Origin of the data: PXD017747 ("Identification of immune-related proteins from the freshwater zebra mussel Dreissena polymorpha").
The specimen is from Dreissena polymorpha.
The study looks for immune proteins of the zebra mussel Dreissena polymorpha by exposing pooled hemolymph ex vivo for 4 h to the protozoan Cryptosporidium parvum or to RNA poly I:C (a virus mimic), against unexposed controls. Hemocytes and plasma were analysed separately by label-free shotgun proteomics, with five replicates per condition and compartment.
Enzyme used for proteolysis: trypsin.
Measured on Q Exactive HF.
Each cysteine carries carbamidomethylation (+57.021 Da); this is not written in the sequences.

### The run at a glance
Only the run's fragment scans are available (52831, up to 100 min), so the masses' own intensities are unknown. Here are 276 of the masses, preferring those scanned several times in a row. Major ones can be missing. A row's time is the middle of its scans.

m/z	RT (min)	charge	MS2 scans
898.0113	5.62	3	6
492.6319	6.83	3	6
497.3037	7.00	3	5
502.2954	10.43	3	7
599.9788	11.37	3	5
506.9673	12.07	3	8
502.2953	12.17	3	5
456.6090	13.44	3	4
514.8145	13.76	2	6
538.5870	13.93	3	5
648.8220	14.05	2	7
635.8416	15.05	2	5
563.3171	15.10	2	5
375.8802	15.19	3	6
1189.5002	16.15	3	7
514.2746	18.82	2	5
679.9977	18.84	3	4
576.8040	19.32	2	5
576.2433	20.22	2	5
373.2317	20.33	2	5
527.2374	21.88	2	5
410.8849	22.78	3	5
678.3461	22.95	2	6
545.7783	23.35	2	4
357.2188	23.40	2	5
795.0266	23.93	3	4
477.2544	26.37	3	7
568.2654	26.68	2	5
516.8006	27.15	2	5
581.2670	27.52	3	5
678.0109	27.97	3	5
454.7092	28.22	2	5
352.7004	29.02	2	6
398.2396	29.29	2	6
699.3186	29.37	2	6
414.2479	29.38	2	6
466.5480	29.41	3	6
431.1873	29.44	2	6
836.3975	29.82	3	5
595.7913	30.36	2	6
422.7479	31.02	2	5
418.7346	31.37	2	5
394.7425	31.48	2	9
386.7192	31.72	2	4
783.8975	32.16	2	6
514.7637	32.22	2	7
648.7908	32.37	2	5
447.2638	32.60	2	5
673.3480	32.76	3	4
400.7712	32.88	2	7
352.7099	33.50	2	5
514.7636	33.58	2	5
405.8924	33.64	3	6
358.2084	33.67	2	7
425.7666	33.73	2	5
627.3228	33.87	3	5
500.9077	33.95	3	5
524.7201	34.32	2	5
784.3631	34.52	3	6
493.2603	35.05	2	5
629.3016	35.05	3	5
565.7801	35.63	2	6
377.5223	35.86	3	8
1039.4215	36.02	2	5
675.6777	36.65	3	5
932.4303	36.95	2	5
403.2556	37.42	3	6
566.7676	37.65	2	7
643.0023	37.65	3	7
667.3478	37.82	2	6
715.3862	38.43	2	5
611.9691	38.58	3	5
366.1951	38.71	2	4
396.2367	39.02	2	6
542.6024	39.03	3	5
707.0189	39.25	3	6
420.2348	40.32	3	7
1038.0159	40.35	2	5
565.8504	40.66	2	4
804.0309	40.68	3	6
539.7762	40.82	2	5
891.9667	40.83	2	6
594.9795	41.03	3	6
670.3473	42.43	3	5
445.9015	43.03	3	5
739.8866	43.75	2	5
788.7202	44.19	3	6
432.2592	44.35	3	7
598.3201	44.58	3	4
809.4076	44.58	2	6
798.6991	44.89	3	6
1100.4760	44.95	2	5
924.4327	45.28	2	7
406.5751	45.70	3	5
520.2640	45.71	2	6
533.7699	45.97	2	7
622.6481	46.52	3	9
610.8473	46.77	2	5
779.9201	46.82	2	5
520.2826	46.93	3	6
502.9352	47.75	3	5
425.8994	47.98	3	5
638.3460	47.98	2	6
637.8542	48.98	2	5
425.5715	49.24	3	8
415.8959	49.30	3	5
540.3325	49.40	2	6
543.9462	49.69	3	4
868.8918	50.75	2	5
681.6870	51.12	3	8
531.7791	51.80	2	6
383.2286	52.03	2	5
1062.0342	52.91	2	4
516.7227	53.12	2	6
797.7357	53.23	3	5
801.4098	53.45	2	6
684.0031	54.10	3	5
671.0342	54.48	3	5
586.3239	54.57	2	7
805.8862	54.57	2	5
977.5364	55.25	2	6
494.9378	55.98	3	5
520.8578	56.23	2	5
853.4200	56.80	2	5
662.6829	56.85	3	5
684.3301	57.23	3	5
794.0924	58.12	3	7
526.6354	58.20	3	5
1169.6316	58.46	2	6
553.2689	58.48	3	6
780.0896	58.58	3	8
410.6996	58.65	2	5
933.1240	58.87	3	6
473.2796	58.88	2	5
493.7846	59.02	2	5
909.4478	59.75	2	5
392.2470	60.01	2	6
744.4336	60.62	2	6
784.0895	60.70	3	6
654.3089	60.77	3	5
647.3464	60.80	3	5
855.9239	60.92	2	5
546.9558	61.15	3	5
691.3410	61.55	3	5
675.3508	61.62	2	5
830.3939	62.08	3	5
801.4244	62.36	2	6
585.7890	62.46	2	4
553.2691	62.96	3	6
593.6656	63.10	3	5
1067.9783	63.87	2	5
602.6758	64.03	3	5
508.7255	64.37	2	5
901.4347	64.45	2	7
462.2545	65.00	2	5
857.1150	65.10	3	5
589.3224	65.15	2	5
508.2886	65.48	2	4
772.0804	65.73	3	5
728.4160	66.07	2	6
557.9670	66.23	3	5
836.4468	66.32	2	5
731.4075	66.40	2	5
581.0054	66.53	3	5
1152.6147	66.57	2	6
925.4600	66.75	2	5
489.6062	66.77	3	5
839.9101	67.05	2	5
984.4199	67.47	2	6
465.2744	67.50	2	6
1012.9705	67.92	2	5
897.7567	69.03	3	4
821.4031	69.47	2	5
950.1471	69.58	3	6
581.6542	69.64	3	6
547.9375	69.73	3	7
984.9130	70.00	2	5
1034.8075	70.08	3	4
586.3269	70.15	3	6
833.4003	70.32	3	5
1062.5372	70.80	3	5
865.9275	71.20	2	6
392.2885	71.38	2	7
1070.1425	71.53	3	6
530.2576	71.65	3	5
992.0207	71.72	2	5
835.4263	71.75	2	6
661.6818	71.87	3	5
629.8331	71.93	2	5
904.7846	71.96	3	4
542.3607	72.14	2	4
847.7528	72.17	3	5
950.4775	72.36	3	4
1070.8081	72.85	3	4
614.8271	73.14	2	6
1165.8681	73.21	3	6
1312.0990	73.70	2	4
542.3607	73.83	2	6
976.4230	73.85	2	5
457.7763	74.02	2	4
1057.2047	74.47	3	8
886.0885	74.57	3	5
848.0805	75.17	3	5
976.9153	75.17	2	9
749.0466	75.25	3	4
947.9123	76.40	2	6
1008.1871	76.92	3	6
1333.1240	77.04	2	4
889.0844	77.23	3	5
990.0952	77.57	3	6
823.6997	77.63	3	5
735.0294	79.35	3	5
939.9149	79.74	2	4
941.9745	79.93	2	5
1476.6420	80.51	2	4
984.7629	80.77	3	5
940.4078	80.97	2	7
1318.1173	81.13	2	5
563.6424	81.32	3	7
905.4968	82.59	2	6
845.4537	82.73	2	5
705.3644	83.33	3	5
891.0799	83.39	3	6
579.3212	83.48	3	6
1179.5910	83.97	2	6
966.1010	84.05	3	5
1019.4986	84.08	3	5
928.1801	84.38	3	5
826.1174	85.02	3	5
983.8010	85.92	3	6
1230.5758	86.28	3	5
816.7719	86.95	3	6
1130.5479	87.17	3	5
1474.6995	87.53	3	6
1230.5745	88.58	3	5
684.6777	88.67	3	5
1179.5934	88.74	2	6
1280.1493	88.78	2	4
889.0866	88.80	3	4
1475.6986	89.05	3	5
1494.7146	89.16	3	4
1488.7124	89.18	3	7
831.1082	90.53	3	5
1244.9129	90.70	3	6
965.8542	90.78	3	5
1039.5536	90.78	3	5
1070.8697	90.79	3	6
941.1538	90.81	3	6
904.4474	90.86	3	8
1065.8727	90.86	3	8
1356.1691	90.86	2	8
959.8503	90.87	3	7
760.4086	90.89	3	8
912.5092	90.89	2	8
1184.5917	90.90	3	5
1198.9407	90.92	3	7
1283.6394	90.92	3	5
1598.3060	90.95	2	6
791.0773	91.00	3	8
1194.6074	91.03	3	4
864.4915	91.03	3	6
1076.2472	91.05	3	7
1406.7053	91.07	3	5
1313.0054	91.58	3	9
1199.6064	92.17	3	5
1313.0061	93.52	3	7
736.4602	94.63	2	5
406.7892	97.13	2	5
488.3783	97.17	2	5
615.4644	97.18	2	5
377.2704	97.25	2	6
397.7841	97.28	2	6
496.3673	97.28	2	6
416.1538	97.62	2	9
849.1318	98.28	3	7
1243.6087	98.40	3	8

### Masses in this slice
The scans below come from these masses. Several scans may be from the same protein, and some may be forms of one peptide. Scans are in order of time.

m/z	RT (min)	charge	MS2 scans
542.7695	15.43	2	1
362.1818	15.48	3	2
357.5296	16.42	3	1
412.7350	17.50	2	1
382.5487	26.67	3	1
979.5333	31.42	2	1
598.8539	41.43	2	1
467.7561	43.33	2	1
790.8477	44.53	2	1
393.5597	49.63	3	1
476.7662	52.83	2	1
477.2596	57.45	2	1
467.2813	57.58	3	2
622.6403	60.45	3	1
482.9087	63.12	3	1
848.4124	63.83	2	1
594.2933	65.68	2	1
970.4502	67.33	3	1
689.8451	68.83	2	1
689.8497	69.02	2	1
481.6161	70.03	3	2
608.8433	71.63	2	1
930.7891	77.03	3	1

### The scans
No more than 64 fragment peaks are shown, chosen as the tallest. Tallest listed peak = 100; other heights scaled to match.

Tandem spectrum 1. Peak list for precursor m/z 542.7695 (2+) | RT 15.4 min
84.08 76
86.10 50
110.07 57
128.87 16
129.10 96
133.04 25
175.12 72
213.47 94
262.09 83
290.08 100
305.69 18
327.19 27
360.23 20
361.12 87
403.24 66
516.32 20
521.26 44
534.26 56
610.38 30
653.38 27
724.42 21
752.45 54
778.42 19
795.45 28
Sequences that fit: {"CEAAHLGK[+43.0058]R": "85%"}
Ion assignments: 175.12 [y1] | 403.24 [y3] | 516.32 [y4] | 653.38 [y5] | 327.19 [y5^2] | 724.42 [y6] | 795.45 [y7] | 290.08 [b2] | 361.12 [b3] | 778.42 [y7-NH3] | 133.04 [a1] | 262.09 [a2] | 534.26 [prec-NH3^2] | 86.10 [imm. L/I] | 110.07 [imm. H]

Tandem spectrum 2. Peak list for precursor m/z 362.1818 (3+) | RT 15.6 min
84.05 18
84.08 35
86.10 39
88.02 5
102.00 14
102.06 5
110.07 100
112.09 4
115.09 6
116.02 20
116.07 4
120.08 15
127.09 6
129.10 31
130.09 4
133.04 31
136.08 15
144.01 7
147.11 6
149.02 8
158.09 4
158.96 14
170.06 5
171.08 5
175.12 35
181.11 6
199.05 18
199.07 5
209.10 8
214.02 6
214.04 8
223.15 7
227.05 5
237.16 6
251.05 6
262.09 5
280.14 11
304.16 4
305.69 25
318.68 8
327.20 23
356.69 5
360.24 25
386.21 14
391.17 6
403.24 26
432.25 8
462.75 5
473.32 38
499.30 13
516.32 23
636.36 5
The same neutral mass as scan 1, in a different charge state and at about the same time. Shared peaks include scan 1's y1, y3, y4 and y5^2.
Sequences that fit: {"CEAAHLGK[+43.0058]R": "85%"}
Ion assignments: 175.12 [y1] | 403.24 [y3] | 516.32 [y4] | 327.20 [y5^2] | 462.75 [y8^2] | 158.09 [y1-NH3] | 386.21 [y3-NH3] | 499.30 [y4-NH3] | 636.36 [y5-NH3] | 318.68 [y5-NH3^2] | 133.04 [a1] | 262.09 [a2] | 181.11 [int(AH-CO)] | 209.10 [int(AH)] | 280.14 [int(AAH)] | 84.05 [imm. E-H2O] | 86.10 [imm. L/I] | 102.06 [imm. E] | 110.07 [imm. H] | 112.09 [imm. R-NH3]

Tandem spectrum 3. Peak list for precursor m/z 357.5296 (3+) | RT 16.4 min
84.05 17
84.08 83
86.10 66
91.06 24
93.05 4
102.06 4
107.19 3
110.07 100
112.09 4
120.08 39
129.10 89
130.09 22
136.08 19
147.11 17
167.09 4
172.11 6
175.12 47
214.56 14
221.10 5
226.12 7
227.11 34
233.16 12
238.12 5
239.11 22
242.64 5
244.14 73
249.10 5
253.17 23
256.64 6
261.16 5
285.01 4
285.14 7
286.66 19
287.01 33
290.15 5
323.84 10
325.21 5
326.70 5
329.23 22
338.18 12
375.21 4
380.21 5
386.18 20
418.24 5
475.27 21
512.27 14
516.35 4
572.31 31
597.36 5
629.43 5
Sequences that fit: {"THFIPGKDR": "99%"}
Ion assignments: 175.12 [y1] | 290.15 [y2] | 418.24 [y3] | 475.27 [y4] | 572.31 [y5] | 286.66 [y5^2] | 323.84 [y8^3] | 239.11 [b2] | 386.18 [b3] | 221.10 [b2-H2O] | 84.08 [imm. K-NH3] | 86.10 [imm. L/I] | 110.07 [imm. H] | 112.09 [imm. R-NH3] | 120.08 [imm. F]

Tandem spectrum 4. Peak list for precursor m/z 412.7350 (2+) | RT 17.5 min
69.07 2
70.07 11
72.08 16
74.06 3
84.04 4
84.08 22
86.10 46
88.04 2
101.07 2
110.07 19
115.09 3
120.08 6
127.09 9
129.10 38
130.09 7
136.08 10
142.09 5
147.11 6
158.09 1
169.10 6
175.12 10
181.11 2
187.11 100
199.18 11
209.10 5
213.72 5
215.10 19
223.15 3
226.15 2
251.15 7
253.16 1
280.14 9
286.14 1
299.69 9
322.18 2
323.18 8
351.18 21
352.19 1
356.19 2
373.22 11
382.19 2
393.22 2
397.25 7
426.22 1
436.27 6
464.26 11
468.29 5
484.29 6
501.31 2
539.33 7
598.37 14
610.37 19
Sequences that fit: {"DVAAAHIK": "98%"}
Ion assignments: 147.11 [y1] | 397.25 [y3] | 468.29 [y4] | 539.33 [y5] | 610.37 [y6] | 215.10 [b2] | 286.14 [b3] | 129.10 [y1-H2O] | 130.09 [y1-NH3] | 88.04 [a1] | 187.11 [a2] | 181.11 [int(AH-CO)] | 209.10 [int(AH)] | 223.15 [int(HI-CO)] | 251.15 [int(HI)] | 280.14 [int(AAH)] | 322.18 [int(AHI)] | 351.18 [int(AAAH)] | 393.22 [int(AAHI)] | 72.08 [imm. V] | 84.08 [imm. K-NH3] | 86.10 [imm. L/I] | 110.07 [imm. H]

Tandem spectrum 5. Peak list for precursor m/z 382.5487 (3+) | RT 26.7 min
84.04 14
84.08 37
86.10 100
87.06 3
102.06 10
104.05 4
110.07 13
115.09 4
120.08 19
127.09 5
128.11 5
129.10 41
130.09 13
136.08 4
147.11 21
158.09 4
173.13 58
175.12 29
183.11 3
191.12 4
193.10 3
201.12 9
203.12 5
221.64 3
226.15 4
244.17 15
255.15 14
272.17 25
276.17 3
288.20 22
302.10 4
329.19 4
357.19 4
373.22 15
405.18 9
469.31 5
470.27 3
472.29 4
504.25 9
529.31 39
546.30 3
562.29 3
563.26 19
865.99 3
Sequences that fit: {"M[+15.9949]KEVLGVTPR": "98%"}
Ion assignments: 175.12 [y1] | 272.17 [y2] | 373.22 [y3] | 472.29 [y4] | 529.31 [y5] | 405.18 [b3] | 504.25 [b4] | 158.09 [y1-NH3] | 255.15 [y2-NH3] | 173.13 [int(VT-CO)] | 183.11 [int(VT-H2O)] | 201.12 [int(VT)] | 84.04 [imm. E-H2O] | 84.08 [imm. K-NH3] | 86.10 [imm. L/I] | 102.06 [imm. E] | 104.05 [imm. M]

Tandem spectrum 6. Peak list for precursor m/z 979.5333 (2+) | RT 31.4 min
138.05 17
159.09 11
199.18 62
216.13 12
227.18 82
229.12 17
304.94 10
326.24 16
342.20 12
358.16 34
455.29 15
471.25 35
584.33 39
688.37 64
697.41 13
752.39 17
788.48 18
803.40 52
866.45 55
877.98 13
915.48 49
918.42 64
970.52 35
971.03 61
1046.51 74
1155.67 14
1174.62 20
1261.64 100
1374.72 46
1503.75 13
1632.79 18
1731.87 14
Sequences that fit: {"VELELLCLRSWDRLR": "80%"}
Ion assignments: 1261.64 [y9] | 1374.72 [y10] | 229.12 [b2] | 342.20 [b3] | 471.25 [b4] | 584.33 [b5] | 697.41 [b6] | 970.52 [b8] | 971.03 [prec-NH3^2] | 159.09 [imm. W]

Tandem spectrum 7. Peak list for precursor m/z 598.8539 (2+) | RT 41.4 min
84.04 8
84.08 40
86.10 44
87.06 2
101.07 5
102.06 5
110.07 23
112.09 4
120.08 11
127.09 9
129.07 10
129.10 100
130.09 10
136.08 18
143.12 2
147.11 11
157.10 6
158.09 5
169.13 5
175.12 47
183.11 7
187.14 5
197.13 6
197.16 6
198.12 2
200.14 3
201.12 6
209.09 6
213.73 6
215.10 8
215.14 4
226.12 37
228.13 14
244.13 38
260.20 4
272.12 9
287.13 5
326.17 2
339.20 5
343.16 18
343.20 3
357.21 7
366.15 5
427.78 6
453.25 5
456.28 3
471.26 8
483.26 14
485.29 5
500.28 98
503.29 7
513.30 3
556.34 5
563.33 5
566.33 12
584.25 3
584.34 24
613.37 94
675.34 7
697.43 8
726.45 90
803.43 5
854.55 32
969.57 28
Sequences that fit: {"NIDKILK[+100.0160]PR": "85%"}
Ion assignments: 175.12 [y1] | 500.28 [y3] | 613.37 [y4] | 726.45 [y5] | 854.55 [y6] | 427.78 [y6^2] | 969.57 [y7] | 485.29 [y7^2] | 228.13 [b2] | 343.16 [b3] | 471.26 [b4] | 584.34 [b5] | 158.09 [y1-NH3] | 483.26 [y3-NH3] | 453.25 [b4-H2O] | 566.33 [b5-H2O] | 87.06 [a1] | 200.14 [a2] | 556.34 [a5] | 244.13 [int(DK)] | 326.17 [int(K[+100.0160]P)] | 357.21 [int(IDK)] | 84.08 [imm. K-NH3] | 86.10 [imm. L/I] | 112.09 [imm. R-NH3]

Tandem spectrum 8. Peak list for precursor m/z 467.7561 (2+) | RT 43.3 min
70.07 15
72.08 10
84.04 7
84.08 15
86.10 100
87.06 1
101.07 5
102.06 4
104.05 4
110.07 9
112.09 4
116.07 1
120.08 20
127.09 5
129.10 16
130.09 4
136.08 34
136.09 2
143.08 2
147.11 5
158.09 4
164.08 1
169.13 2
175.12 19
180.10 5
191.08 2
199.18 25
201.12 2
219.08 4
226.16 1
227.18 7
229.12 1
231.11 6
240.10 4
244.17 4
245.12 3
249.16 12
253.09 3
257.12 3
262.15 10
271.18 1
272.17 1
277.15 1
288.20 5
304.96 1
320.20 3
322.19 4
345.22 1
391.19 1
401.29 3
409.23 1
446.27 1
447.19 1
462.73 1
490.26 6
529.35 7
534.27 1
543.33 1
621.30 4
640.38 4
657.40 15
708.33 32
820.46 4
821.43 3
Sequences that fit: {"LLSMVESR": "99%"}
Ion assignments: 175.12 [y1] | 262.15 [y2] | 391.19 [y3] | 490.26 [y4] | 621.30 [y5] | 708.33 [y6] | 821.43 [y7] | 227.18 [b2] | 158.09 [y1-NH3] | 245.12 [y2-NH3] | 199.18 [a2] | 191.08 [int(SM-CO)] | 201.12 [int(LS)] | 219.08 [int(SM)] | 229.12 [int(VE)] | 447.19 [int(SMVE)] | 72.08 [imm. V] | 84.04 [imm. E-H2O] | 86.10 [imm. L/I] | 102.06 [imm. E] | 104.05 [imm. M] | 112.09 [imm. R-NH3]

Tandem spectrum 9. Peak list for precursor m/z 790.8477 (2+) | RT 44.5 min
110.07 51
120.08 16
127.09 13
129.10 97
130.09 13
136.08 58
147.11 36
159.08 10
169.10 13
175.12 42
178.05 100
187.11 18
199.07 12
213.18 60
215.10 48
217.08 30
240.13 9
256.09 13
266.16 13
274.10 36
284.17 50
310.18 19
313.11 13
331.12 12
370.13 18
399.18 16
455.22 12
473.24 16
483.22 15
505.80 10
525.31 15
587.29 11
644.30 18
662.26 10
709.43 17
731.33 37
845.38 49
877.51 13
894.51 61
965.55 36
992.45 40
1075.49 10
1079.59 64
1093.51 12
Sequences that fit: {"VDTGDTFNSGNYYK": "99%"}
Ion assignments: 147.11 [y1] | 310.18 [y2] | 473.24 [y3] | 587.29 [y4] | 644.30 [y5] | 731.33 [y6] | 845.38 [y7] | 992.45 [y8] | 1093.51 [y9] | 215.10 [b2] | 129.10 [y1-H2O] | 130.09 [y1-NH3] | 1075.49 [y9-H2O] | 187.11 [a2] | 256.09 [int(DTG-H2O)] | 274.10 [int(DTG)] | 120.08 [imm. F] | 136.08 [imm. Y]

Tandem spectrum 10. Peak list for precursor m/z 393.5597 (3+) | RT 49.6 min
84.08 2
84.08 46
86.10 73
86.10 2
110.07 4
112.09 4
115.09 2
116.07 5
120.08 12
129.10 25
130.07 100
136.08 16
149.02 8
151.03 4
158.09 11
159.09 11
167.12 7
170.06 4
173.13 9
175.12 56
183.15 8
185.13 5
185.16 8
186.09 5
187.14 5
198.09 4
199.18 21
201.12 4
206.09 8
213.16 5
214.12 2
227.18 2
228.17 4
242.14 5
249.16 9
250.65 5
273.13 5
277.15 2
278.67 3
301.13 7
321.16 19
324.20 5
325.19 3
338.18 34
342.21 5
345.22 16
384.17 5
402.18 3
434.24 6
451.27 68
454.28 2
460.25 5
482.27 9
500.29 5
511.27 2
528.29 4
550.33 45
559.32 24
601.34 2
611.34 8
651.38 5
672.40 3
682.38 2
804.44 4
Sequences that fit: {"KVNWTVLYR": "99%"}
Ion assignments: 175.12 [y1] | 338.18 [y2] | 451.27 [y3] | 550.33 [y4] | 651.38 [y5] | 228.17 [b2] | 342.21 [b3] | 528.29 [b4] | 158.09 [y1-NH3] | 321.16 [y2-NH3] | 434.24 [y3-NH3] | 324.20 [b3-H2O] | 325.19 [b3-NH3] | 511.27 [b4-NH3] | 173.13 [int(TV-CO)] | 185.16 [int(VL-CO)] | 201.12 [int(TV)] | 213.16 [int(VL)] | 214.12 [int(VN)] | 249.16 [int(LY-CO)] | 273.13 [int(NW-CO)] | 277.15 [int(LY)] | 301.13 [int(NW)] | 384.17 [int(NWT-H2O)] | 402.18 [int(NWT)] | 500.29 [int(WTVL)] | 84.08 [imm. K-NH3] | 86.10 [imm. L/I] | 112.09 [imm. R-NH3] | 136.08 [imm. Y] | 159.09 [imm. W]

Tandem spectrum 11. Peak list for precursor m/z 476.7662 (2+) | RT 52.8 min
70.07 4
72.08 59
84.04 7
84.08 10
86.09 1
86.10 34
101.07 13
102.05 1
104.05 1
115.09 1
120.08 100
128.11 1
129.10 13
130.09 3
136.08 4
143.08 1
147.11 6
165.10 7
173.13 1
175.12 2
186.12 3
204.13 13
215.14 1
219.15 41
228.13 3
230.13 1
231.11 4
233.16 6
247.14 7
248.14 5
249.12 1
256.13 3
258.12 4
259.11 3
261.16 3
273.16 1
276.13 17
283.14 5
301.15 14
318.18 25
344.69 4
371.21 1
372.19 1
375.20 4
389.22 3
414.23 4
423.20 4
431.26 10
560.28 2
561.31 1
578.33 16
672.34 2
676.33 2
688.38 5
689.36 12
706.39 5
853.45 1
Sequences that fit: {"VFQFINGK": "99%"}
Ion assignments: 147.11 [y1] | 204.13 [y2] | 318.18 [y3] | 431.26 [y4] | 578.33 [y5] | 706.39 [y6] | 247.14 [b2] | 375.20 [b3] | 129.10 [y1-H2O] | 130.09 [y1-NH3] | 186.12 [y2-H2O] | 301.15 [y3-NH3] | 414.23 [y4-NH3] | 561.31 [y5-NH3] | 689.36 [y6-NH3] | 219.15 [a2] | 228.13 [int(IN)] | 233.16 [int(FI-CO)] | 248.14 [int(FQ-CO)] | 261.16 [int(FI)] | 276.13 [int(FQ)] | 389.22 [int(QFI)] | 423.20 [int(FQF)] | 72.08 [imm. V] | 84.04 [imm. Q-NH3] | 84.08 [imm. K-NH3] | 86.10 [imm. L/I] | 101.07 [imm. Q] | 120.08 [imm. F]

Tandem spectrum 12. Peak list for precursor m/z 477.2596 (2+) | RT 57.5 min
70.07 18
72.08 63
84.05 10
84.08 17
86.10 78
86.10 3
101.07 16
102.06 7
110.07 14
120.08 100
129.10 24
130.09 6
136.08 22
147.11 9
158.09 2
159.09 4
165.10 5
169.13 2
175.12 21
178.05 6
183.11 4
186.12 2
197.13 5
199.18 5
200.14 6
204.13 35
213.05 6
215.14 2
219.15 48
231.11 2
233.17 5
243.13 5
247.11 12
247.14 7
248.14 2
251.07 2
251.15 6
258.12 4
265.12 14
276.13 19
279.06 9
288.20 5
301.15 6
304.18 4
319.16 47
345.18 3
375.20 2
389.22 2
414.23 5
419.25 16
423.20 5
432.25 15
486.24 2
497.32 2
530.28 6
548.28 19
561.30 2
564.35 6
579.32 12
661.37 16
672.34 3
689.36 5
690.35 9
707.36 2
Relative to scan 11, the neutral mass is about 0.99 Da heavier. Recurring here: scan 11's b2, b3, y1 and y2. Moved by the same mass: that scan's y3 to 319.16, y4 to 432.25, y5 to 579.32.
Sequences that fit: {"VFQFIN[+0.9840]GK": "99%"}
Ion assignments: 147.11 [y1] | 204.13 [y2] | 319.16 [y3] | 432.25 [y4] | 579.32 [y5] | 247.14 [b2] | 375.20 [b3] | 129.10 [y1-H2O] | 130.09 [y1-NH3] | 186.12 [y2-H2O] | 301.15 [y3-H2O] | 414.23 [y4-H2O] | 690.35 [y6-NH3] | 219.15 [a2] | 248.14 [int(FQ-CO)] | 276.13 [int(FQ)] | 389.22 [int(QFI)] | 423.20 [int(FQF)] | 72.08 [imm. V] | 84.05 [imm. Q-NH3] | 84.08 [imm. K-NH3] | 86.10 [imm. L/I] | 101.07 [imm. Q] | 120.08 [imm. F]

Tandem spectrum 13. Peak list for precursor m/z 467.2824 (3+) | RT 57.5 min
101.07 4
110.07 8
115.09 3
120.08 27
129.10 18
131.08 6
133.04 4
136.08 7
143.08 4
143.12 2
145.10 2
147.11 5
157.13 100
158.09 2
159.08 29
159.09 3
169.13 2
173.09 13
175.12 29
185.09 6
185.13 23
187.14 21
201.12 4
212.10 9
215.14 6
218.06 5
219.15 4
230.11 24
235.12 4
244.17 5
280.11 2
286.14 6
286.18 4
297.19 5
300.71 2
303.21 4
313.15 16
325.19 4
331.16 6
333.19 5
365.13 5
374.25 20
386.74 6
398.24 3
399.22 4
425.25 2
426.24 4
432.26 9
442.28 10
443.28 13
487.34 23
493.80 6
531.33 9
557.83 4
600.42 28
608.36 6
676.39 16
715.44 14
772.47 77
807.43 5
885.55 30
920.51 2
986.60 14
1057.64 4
Sequences that fit: {"AITGATLGDIIAKR": "99%"}
Ion assignments: 175.12 [y1] | 303.21 [y2] | 374.25 [y3] | 487.34 [y4] | 600.42 [y5] | 300.71 [y5^2] | 715.44 [y6] | 772.47 [y7] | 386.74 [y7^2] | 885.55 [y8] | 443.28 [y8^2] | 986.60 [y9] | 493.80 [y9^2] | 1057.64 [y10] | 557.83 [y11^2] | 608.36 [y12^2] | 185.13 [b2] | 286.18 [b3] | 158.09 [y1-NH3] | 325.19 [b4-H2O] | 157.13 [a2] | 131.08 [int(TG-CO)] | 145.10 [int(AT-CO)] | 159.08 [int(TG)] | 173.09 [int(AT)] | 187.14 [int(IT-CO)] | 212.10 [int(TGA-H2O)] | 215.14 [int(IT)] | 230.11 [int(TGA)] | 286.14 [int(LGD)] | 331.16 [int(TGAT)] | 399.22 [int(LGDI)]

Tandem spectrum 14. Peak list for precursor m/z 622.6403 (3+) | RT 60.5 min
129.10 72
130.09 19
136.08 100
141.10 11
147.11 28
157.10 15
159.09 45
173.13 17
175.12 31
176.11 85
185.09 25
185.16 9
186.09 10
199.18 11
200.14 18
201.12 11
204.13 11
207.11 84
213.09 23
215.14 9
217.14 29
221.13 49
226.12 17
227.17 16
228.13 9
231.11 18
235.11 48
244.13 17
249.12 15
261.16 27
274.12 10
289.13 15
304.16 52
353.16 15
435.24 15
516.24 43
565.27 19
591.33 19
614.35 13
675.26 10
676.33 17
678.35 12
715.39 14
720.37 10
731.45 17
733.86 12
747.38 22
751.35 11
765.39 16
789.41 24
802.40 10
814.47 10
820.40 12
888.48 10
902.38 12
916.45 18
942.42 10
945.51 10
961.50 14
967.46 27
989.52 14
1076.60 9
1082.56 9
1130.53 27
Sequences that fit: {"FTTGDFNHMVLQNVNK isolated at M+1": "90%"}
Ion assignments: 147.11 [y1] | 261.16 [y2] | 814.47 [y7] | 945.51 [y8] | 1082.56 [y9] | 249.12 [b2] | 129.10 [y1-H2O] | 130.09 [y1-NH3] | 244.13 [y2-NH3] | 231.11 [b2-H2O] | 902.38 [b8-H2O] | 221.13 [a2]

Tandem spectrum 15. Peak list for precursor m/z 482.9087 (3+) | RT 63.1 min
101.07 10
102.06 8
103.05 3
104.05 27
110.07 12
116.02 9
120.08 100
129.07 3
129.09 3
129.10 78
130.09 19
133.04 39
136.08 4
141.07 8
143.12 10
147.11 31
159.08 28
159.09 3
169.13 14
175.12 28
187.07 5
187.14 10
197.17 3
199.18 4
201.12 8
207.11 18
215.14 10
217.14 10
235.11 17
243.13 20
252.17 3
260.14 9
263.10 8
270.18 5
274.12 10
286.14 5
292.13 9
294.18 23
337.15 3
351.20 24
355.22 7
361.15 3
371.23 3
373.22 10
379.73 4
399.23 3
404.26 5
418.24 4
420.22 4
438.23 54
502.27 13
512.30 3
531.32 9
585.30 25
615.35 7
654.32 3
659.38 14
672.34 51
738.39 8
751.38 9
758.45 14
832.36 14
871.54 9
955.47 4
Sequences that fit: {"MKIELCSFSGFK": "99%"}
Ion assignments: 147.11 [y1] | 294.18 [y2] | 351.20 [y3] | 438.23 [y4] | 585.30 [y5] | 672.34 [y6] | 832.36 [y7] | 260.14 [b2] | 373.22 [b3] | 502.27 [b4] | 615.35 [b5] | 129.10 [y1-H2O] | 130.09 [y1-NH3] | 420.22 [y4-H2O] | 654.32 [y6-H2O] | 355.22 [b3-H2O] | 207.11 [int(SF-CO)] | 215.14 [int(IE-CO)] | 235.11 [int(SF)] | 243.13 [int(IE)] | 274.12 [int(LC)] | 292.13 [int(FSG)] | 371.23 [int(KIE)] | 102.06 [imm. E] | 104.05 [imm. M] | 120.08 [imm. F] | 133.04 [imm. C(cam)]

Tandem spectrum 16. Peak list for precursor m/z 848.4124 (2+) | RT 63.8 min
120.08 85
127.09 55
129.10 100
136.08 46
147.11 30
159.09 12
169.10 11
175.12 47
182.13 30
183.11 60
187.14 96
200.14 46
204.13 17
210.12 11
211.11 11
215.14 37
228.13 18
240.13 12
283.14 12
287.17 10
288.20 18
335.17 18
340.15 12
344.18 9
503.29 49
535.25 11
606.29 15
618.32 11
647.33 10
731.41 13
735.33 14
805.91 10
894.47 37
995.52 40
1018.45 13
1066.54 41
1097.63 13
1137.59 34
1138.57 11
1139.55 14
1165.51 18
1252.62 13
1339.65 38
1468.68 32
Sequences that fit: {"QVESDAATYLDQISR": "99%"}
Ion assignments: 175.12 [y1] | 503.29 [y4] | 618.32 [y5] | 731.41 [y6] | 894.47 [y7] | 995.52 [y8] | 1066.54 [y9] | 1137.59 [y10] | 1252.62 [y11] | 1339.65 [y12] | 1468.68 [y13] | 228.13 [b2] | 210.12 [b2-H2O] | 211.11 [b2-NH3] | 340.15 [b3-NH3] | 200.14 [a2] | 136.08 [imm. Y]

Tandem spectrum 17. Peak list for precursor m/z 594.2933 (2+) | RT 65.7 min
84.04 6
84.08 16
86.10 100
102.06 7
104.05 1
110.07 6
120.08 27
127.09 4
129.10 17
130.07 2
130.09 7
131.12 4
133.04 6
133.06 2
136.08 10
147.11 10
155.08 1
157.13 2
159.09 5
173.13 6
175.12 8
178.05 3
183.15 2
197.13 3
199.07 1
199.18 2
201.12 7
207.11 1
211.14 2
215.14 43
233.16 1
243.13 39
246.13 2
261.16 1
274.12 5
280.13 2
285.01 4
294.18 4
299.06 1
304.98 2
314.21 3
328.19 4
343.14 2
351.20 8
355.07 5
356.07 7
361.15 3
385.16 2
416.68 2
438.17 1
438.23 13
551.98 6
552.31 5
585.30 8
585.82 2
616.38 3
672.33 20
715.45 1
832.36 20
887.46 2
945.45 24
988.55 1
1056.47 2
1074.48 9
Against scan 15, this peptide measures about 259.13 Da lighter. Recurring here: that scan's y1, y2, y3, y4, y5, y6 and y7. Shifted by that mass: scan 15's b4 to 243.13 (b2 here).
Sequences that fit: {"IELCSFSGFK": "99%"}
Ion assignments: 147.11 [y1] | 294.18 [y2] | 351.20 [y3] | 438.23 [y4] | 585.30 [y5] | 672.33 [y6] | 832.36 [y7] | 416.68 [y7^2] | 945.45 [y8] | 1074.48 [y9] | 243.13 [b2] | 129.10 [y1-H2O] | 130.09 [y1-NH3] | 1056.47 [y9-H2O] | 215.14 [a2] | 246.13 [int(LC-CO)] | 274.12 [int(LC)] | 343.14 [int(LCS-H2O)] | 361.15 [int(LCS)] | 84.04 [imm. E-H2O] | 84.08 [imm. K-NH3] | 86.10 [imm. L/I] | 102.06 [imm. E] | 120.08 [imm. F] | 133.04 [imm. C(cam)]

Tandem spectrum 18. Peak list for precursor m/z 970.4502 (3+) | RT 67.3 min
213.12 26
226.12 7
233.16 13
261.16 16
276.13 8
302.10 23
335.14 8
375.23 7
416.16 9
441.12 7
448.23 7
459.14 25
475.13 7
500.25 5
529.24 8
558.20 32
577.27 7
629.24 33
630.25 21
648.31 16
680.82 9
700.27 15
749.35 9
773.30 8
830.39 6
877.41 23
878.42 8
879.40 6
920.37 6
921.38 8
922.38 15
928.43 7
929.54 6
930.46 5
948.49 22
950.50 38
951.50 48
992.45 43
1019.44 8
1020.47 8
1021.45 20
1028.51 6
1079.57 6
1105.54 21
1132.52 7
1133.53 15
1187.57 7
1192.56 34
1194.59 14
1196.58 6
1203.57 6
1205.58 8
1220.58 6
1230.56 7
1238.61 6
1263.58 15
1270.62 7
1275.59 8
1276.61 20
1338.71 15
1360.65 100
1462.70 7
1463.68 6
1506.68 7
Sequences that fit: unassigned

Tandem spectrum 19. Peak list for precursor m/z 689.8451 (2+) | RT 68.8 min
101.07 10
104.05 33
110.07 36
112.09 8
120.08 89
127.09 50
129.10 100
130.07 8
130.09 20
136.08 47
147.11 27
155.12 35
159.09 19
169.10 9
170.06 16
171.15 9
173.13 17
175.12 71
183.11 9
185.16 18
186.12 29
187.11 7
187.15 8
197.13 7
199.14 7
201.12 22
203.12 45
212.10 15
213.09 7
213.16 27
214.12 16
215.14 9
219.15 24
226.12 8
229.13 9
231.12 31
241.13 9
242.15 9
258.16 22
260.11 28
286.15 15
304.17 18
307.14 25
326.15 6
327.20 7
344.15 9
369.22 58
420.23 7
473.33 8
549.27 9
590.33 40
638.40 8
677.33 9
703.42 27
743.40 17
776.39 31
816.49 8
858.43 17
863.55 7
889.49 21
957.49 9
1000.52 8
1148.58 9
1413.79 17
Sequences that fit: {"VMMQIVQELCK": "90%"}
Ion assignments: 147.11 [y1] | 307.14 [y2] | 420.23 [y3] | 549.27 [y4] | 677.33 [y5] | 776.39 [y6] | 889.49 [y7] | 1148.58 [y9] | 231.12 [b2] | 129.10 [y1-H2O] | 130.09 [y1-NH3] | 1000.52 [y8-NH3] | 344.15 [b3-H2O] | 203.12 [a2] | 101.07 [imm. Q] | 104.05 [imm. M]

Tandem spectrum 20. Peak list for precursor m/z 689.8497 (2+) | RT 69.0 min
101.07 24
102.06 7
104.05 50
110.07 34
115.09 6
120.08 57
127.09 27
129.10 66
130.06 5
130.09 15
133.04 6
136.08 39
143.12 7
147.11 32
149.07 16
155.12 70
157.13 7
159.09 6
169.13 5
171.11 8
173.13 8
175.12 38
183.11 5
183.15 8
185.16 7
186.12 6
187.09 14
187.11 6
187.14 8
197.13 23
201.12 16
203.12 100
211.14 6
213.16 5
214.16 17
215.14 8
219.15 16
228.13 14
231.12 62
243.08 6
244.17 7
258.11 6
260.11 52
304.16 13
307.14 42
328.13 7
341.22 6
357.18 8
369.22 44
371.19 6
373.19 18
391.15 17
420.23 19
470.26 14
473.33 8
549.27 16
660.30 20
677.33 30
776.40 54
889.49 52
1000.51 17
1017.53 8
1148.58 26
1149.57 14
The same precursor as scan 19 and at about the same time. Shared peaks include that scan's y1, y2, y3, y4, y5, y6, y7 and y9.
Sequences that fit: {"VMMQIVQELCK": "99%"}
Ion assignments: 147.11 [y1] | 307.14 [y2] | 420.23 [y3] | 549.27 [y4] | 677.33 [y5] | 776.40 [y6] | 889.49 [y7] | 1148.58 [y9] | 231.12 [b2] | 129.10 [y1-H2O] | 130.09 [y1-NH3] | 660.30 [y5-NH3] | 1000.51 [y8-NH3] | 203.12 [a2] | 341.22 [int(QIV)] | 357.18 [int(VQE)] | 371.19 [int(QEL)] | 373.19 [int(MQI)] | 391.15 [int(MMQ)] | 470.26 [int(IVQE)] | 101.07 [imm. Q] | 102.06 [imm. E] | 104.05 [imm. M] | 133.04 [imm. C(cam)]

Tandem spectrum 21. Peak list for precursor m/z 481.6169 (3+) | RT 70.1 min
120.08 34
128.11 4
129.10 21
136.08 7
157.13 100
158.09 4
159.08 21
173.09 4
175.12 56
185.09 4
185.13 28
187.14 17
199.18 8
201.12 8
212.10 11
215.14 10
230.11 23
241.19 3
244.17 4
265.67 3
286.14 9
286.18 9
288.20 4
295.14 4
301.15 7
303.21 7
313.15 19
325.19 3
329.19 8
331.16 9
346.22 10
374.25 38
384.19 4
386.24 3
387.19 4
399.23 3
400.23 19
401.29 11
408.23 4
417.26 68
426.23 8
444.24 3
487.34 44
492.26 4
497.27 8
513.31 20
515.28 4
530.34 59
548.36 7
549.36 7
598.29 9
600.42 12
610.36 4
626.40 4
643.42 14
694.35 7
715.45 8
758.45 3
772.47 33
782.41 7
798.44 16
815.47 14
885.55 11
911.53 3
Relative to scan 13, the neutral mass is about 43.00 Da heavier. Shared peaks include scan 13's b2, b3 and y1. Moved by the same mass: that scan's y2 to 346.22, y3 to 417.26, y4 to 530.34, y5 to 643.42, y6 to 758.45.
Sequences that fit: {"AITGATLGDIIAK[+43.0058]R": "90%"}
Ion assignments: 175.12 [y1] | 346.22 [y2] | 417.26 [y3] | 530.34 [y4] | 265.67 [y4^2] | 643.42 [y5] | 758.45 [y6] | 815.47 [y7] | 185.13 [b2] | 286.18 [b3] | 515.28 [b6] | 158.09 [y1-NH3] | 329.19 [y2-NH3] | 400.23 [y3-NH3] | 513.31 [y4-NH3] | 626.40 [y5-NH3] | 798.44 [y7-NH3] | 911.53 [y8-NH3] | 325.19 [b4-H2O] | 497.27 [b6-H2O] | 610.36 [b7-H2O] | 782.41 [b9-H2O] | 157.13 [a2] | 159.08 [int(TG)] | 173.09 [int(AT)] | 187.14 [int(IT-CO)] | 212.10 [int(TGA-H2O)] | 215.14 [int(IT)] | 230.11 [int(TGA)] | 286.14 [int(LGD)] | 331.16 [int(TGAT)] | 387.19 [int(TLGD)] | 399.23 [int(LGDI)]

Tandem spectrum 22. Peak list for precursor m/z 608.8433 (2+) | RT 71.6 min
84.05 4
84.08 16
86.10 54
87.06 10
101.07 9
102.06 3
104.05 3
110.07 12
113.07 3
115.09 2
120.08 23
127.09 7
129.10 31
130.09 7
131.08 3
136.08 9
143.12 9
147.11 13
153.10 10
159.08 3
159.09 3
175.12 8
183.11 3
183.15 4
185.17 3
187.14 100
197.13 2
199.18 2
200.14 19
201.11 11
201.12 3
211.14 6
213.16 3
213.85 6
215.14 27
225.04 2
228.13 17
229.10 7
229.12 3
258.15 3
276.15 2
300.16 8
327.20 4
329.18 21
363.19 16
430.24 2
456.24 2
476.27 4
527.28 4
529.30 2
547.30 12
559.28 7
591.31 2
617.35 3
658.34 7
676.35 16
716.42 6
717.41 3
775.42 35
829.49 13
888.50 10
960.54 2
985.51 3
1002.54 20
Sequences that fit: {"TLNIVEALSEK": "99%"}
Ion assignments: 147.11 [y1] | 276.15 [y2] | 363.19 [y3] | 476.27 [y4] | 547.30 [y5] | 676.35 [y6] | 775.42 [y7] | 888.50 [y8] | 1002.54 [y9] | 215.14 [b2] | 329.18 [b3] | 129.10 [y1-H2O] | 130.09 [y1-NH3] | 258.15 [y2-H2O] | 529.30 [y5-H2O] | 658.34 [y6-H2O] | 985.51 [y9-NH3] | 197.13 [b2-H2O] | 187.14 [a2] | 183.11 [int(LS-H2O)] | 185.17 [int(IV-CO)] | 200.14 [int(LN-CO)] | 201.12 [int(LS)] | 213.16 [int(IV)] | 228.13 [int(LN)] | 300.16 [int(VEA)] | 327.20 [int(NIV)] | 456.24 [int(NIVE)] | 84.05 [imm. E-H2O] | 84.08 [imm. K-NH3] | 86.10 [imm. L/I] | 87.06 [imm. N] | 102.06 [imm. E]

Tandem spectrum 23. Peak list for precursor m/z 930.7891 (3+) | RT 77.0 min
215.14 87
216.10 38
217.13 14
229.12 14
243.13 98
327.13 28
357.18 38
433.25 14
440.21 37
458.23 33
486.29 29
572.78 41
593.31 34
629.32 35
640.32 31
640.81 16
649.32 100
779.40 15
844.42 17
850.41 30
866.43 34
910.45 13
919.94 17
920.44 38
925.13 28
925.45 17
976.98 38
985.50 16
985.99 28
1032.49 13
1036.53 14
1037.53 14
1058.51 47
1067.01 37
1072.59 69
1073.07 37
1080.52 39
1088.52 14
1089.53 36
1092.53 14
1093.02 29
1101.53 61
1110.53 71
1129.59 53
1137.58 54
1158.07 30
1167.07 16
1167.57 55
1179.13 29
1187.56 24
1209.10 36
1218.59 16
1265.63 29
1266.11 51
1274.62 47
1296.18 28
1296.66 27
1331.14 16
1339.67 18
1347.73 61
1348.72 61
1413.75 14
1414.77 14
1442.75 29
Sequences that fit: {"IENTLSYITTELDEREREEFFR": "90%"}
Ion assignments: 649.32 [y9^2] | 985.50 [y15^2] | 1067.01 [y16^2] | 1110.53 [y17^2] | 1167.07 [y18^2] | 1274.62 [y20^2] | 243.13 [b2] | 357.18 [b3] | 458.23 [b4] | 1265.63 [b11] | 866.43 [y6-NH3] | 640.81 [y9-NH3^2] | 919.94 [y14-H2O^2] | 920.44 [y14-NH3^2] | 976.98 [y15-NH3^2] | 1058.51 [y16-NH3^2] | 1101.53 [y17-H2O^2] | 1158.07 [y18-H2O^2] | 1209.10 [y19-NH3^2] | 1266.11 [y20-NH3^2] | 440.21 [b4-H2O] | 640.32 [b6-H2O] | 1088.52 [b18-NH3^2] | 215.14 [a2] | 925.13 [prec-NH3^3] | 216.10 [int(NT)] | 229.12 [int(LD)]

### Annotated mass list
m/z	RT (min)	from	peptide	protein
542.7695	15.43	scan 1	CEAAHLGK[+43.0058]R	Large ribosomal subunit protein eL24 (A0A9D4CQJ4)
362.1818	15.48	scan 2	CEAAHLGK[+43.0058]R	Large ribosomal subunit protein eL24 (A0A9D4CQJ4)
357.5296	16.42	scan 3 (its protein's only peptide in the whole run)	THFIPGKDR	Uncharacterized protein (A0A9D4E388) (rests on one peptide)
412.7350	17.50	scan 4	DVAAAHIK	NAD-dependent epimerase/dehydratase domain-containing protein (A0A9D4MLH6)
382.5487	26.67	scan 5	M[+15.9949]KEVLGVTPR	NAD-dependent epimerase/dehydratase domain-containing protein (A0A9D4MLH6)
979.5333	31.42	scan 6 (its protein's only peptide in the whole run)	VELELLCLRSWDRLR (uncertain)	Uncharacterized protein (A0A9D4RNA2), if the peptide is right (rests on one peptide)
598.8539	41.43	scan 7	NIDKILK[+100.0160]PR	Proteasome activator complex subunit 3 (A0A9D4C8N2)
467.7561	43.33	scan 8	LLSMVESR	Uncharacterized protein (A0A9D4R7D9)
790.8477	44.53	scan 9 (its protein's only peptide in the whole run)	VDTGDTFNSGNYYK	Uncharacterized protein (A0A9D4L812) (rests on one peptide)
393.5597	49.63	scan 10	KVNWTVLYR	Large ribosomal subunit protein eL24 (A0A9D4CQJ4)
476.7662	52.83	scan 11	VFQFINGK	Large ribosomal subunit protein eL24 (A0A9D4CQJ4)
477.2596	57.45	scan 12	VFQFIN[+0.9840]GK	Large ribosomal subunit protein eL24 (A0A9D4CQJ4)
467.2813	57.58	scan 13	AITGATLGDIIAKR	Large ribosomal subunit protein eL24 (A0A9D4CQJ4)
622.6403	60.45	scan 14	FTTGDFNHMVLQNVNK isolated at M+1	V-type proton ATPase subunit D (A0A9D4L813)
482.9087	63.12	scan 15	MKIELCSFSGFK	Large ribosomal subunit protein eL24 (A0A9D4CQJ4)
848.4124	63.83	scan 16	QVESDAATYLDQISR	Proteasome activator complex subunit 3 (A0A9D4C8N2)
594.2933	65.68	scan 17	IELCSFSGFK	Large ribosomal subunit protein eL24 (A0A9D4CQJ4)
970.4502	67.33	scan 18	unassigned	-
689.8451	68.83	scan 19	VMMQIVQELCK	Uncharacterized protein (A0A9D4ND18)
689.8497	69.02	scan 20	VMMQIVQELCK	Uncharacterized protein (A0A9D4ND18)
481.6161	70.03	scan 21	AITGATLGDIIAK[+43.0058]R	Large ribosomal subunit protein eL24 (A0A9D4CQJ4)
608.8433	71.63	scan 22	TLNIVEALSEK	Uncharacterized protein (A0A9D4ND18)
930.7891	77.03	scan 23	IENTLSYITTELDEREREEFFR	V-type proton ATPase subunit D (A0A9D4L813)

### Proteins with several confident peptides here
- Scans 1, 2, 10, 11, 12, 13, 15, 17 and 21: 6 peptides of Large ribosomal subunit protein eL24 (DPMN_055315, A0A9D4CQJ4). These scans cover residues 1-12, 28-44, 48-56 and 81-94 of its 154 residues.
- Scans 4 and 5: 2 peptides of NAD-dependent epimerase/dehydratase domain-containing protein (DPMN_002050, A0A9D4MLH6). These scans cover residues 233-240 and 317-326 of its 450 residues.
- Scans 7 and 16: 2 peptides of Proteasome activator complex subunit 3 (DPMN_061931, A0A9D4C8N2). These scans cover residues 170-184 and 241-249 of its 257 residues.
- Scans 14 and 23: 2 peptides of V-type proton ATPase subunit D (DPMN_094785, A0A9D4L813). These scans cover residues 74-89 and 180-201 of its 248 residues.
- Scans 19, 20 and 22: 2 peptides of Uncharacterized protein (DPMN_015653, A0A9D4ND18). These scans cover residues 87-97 and 121-131 of its 462 residues.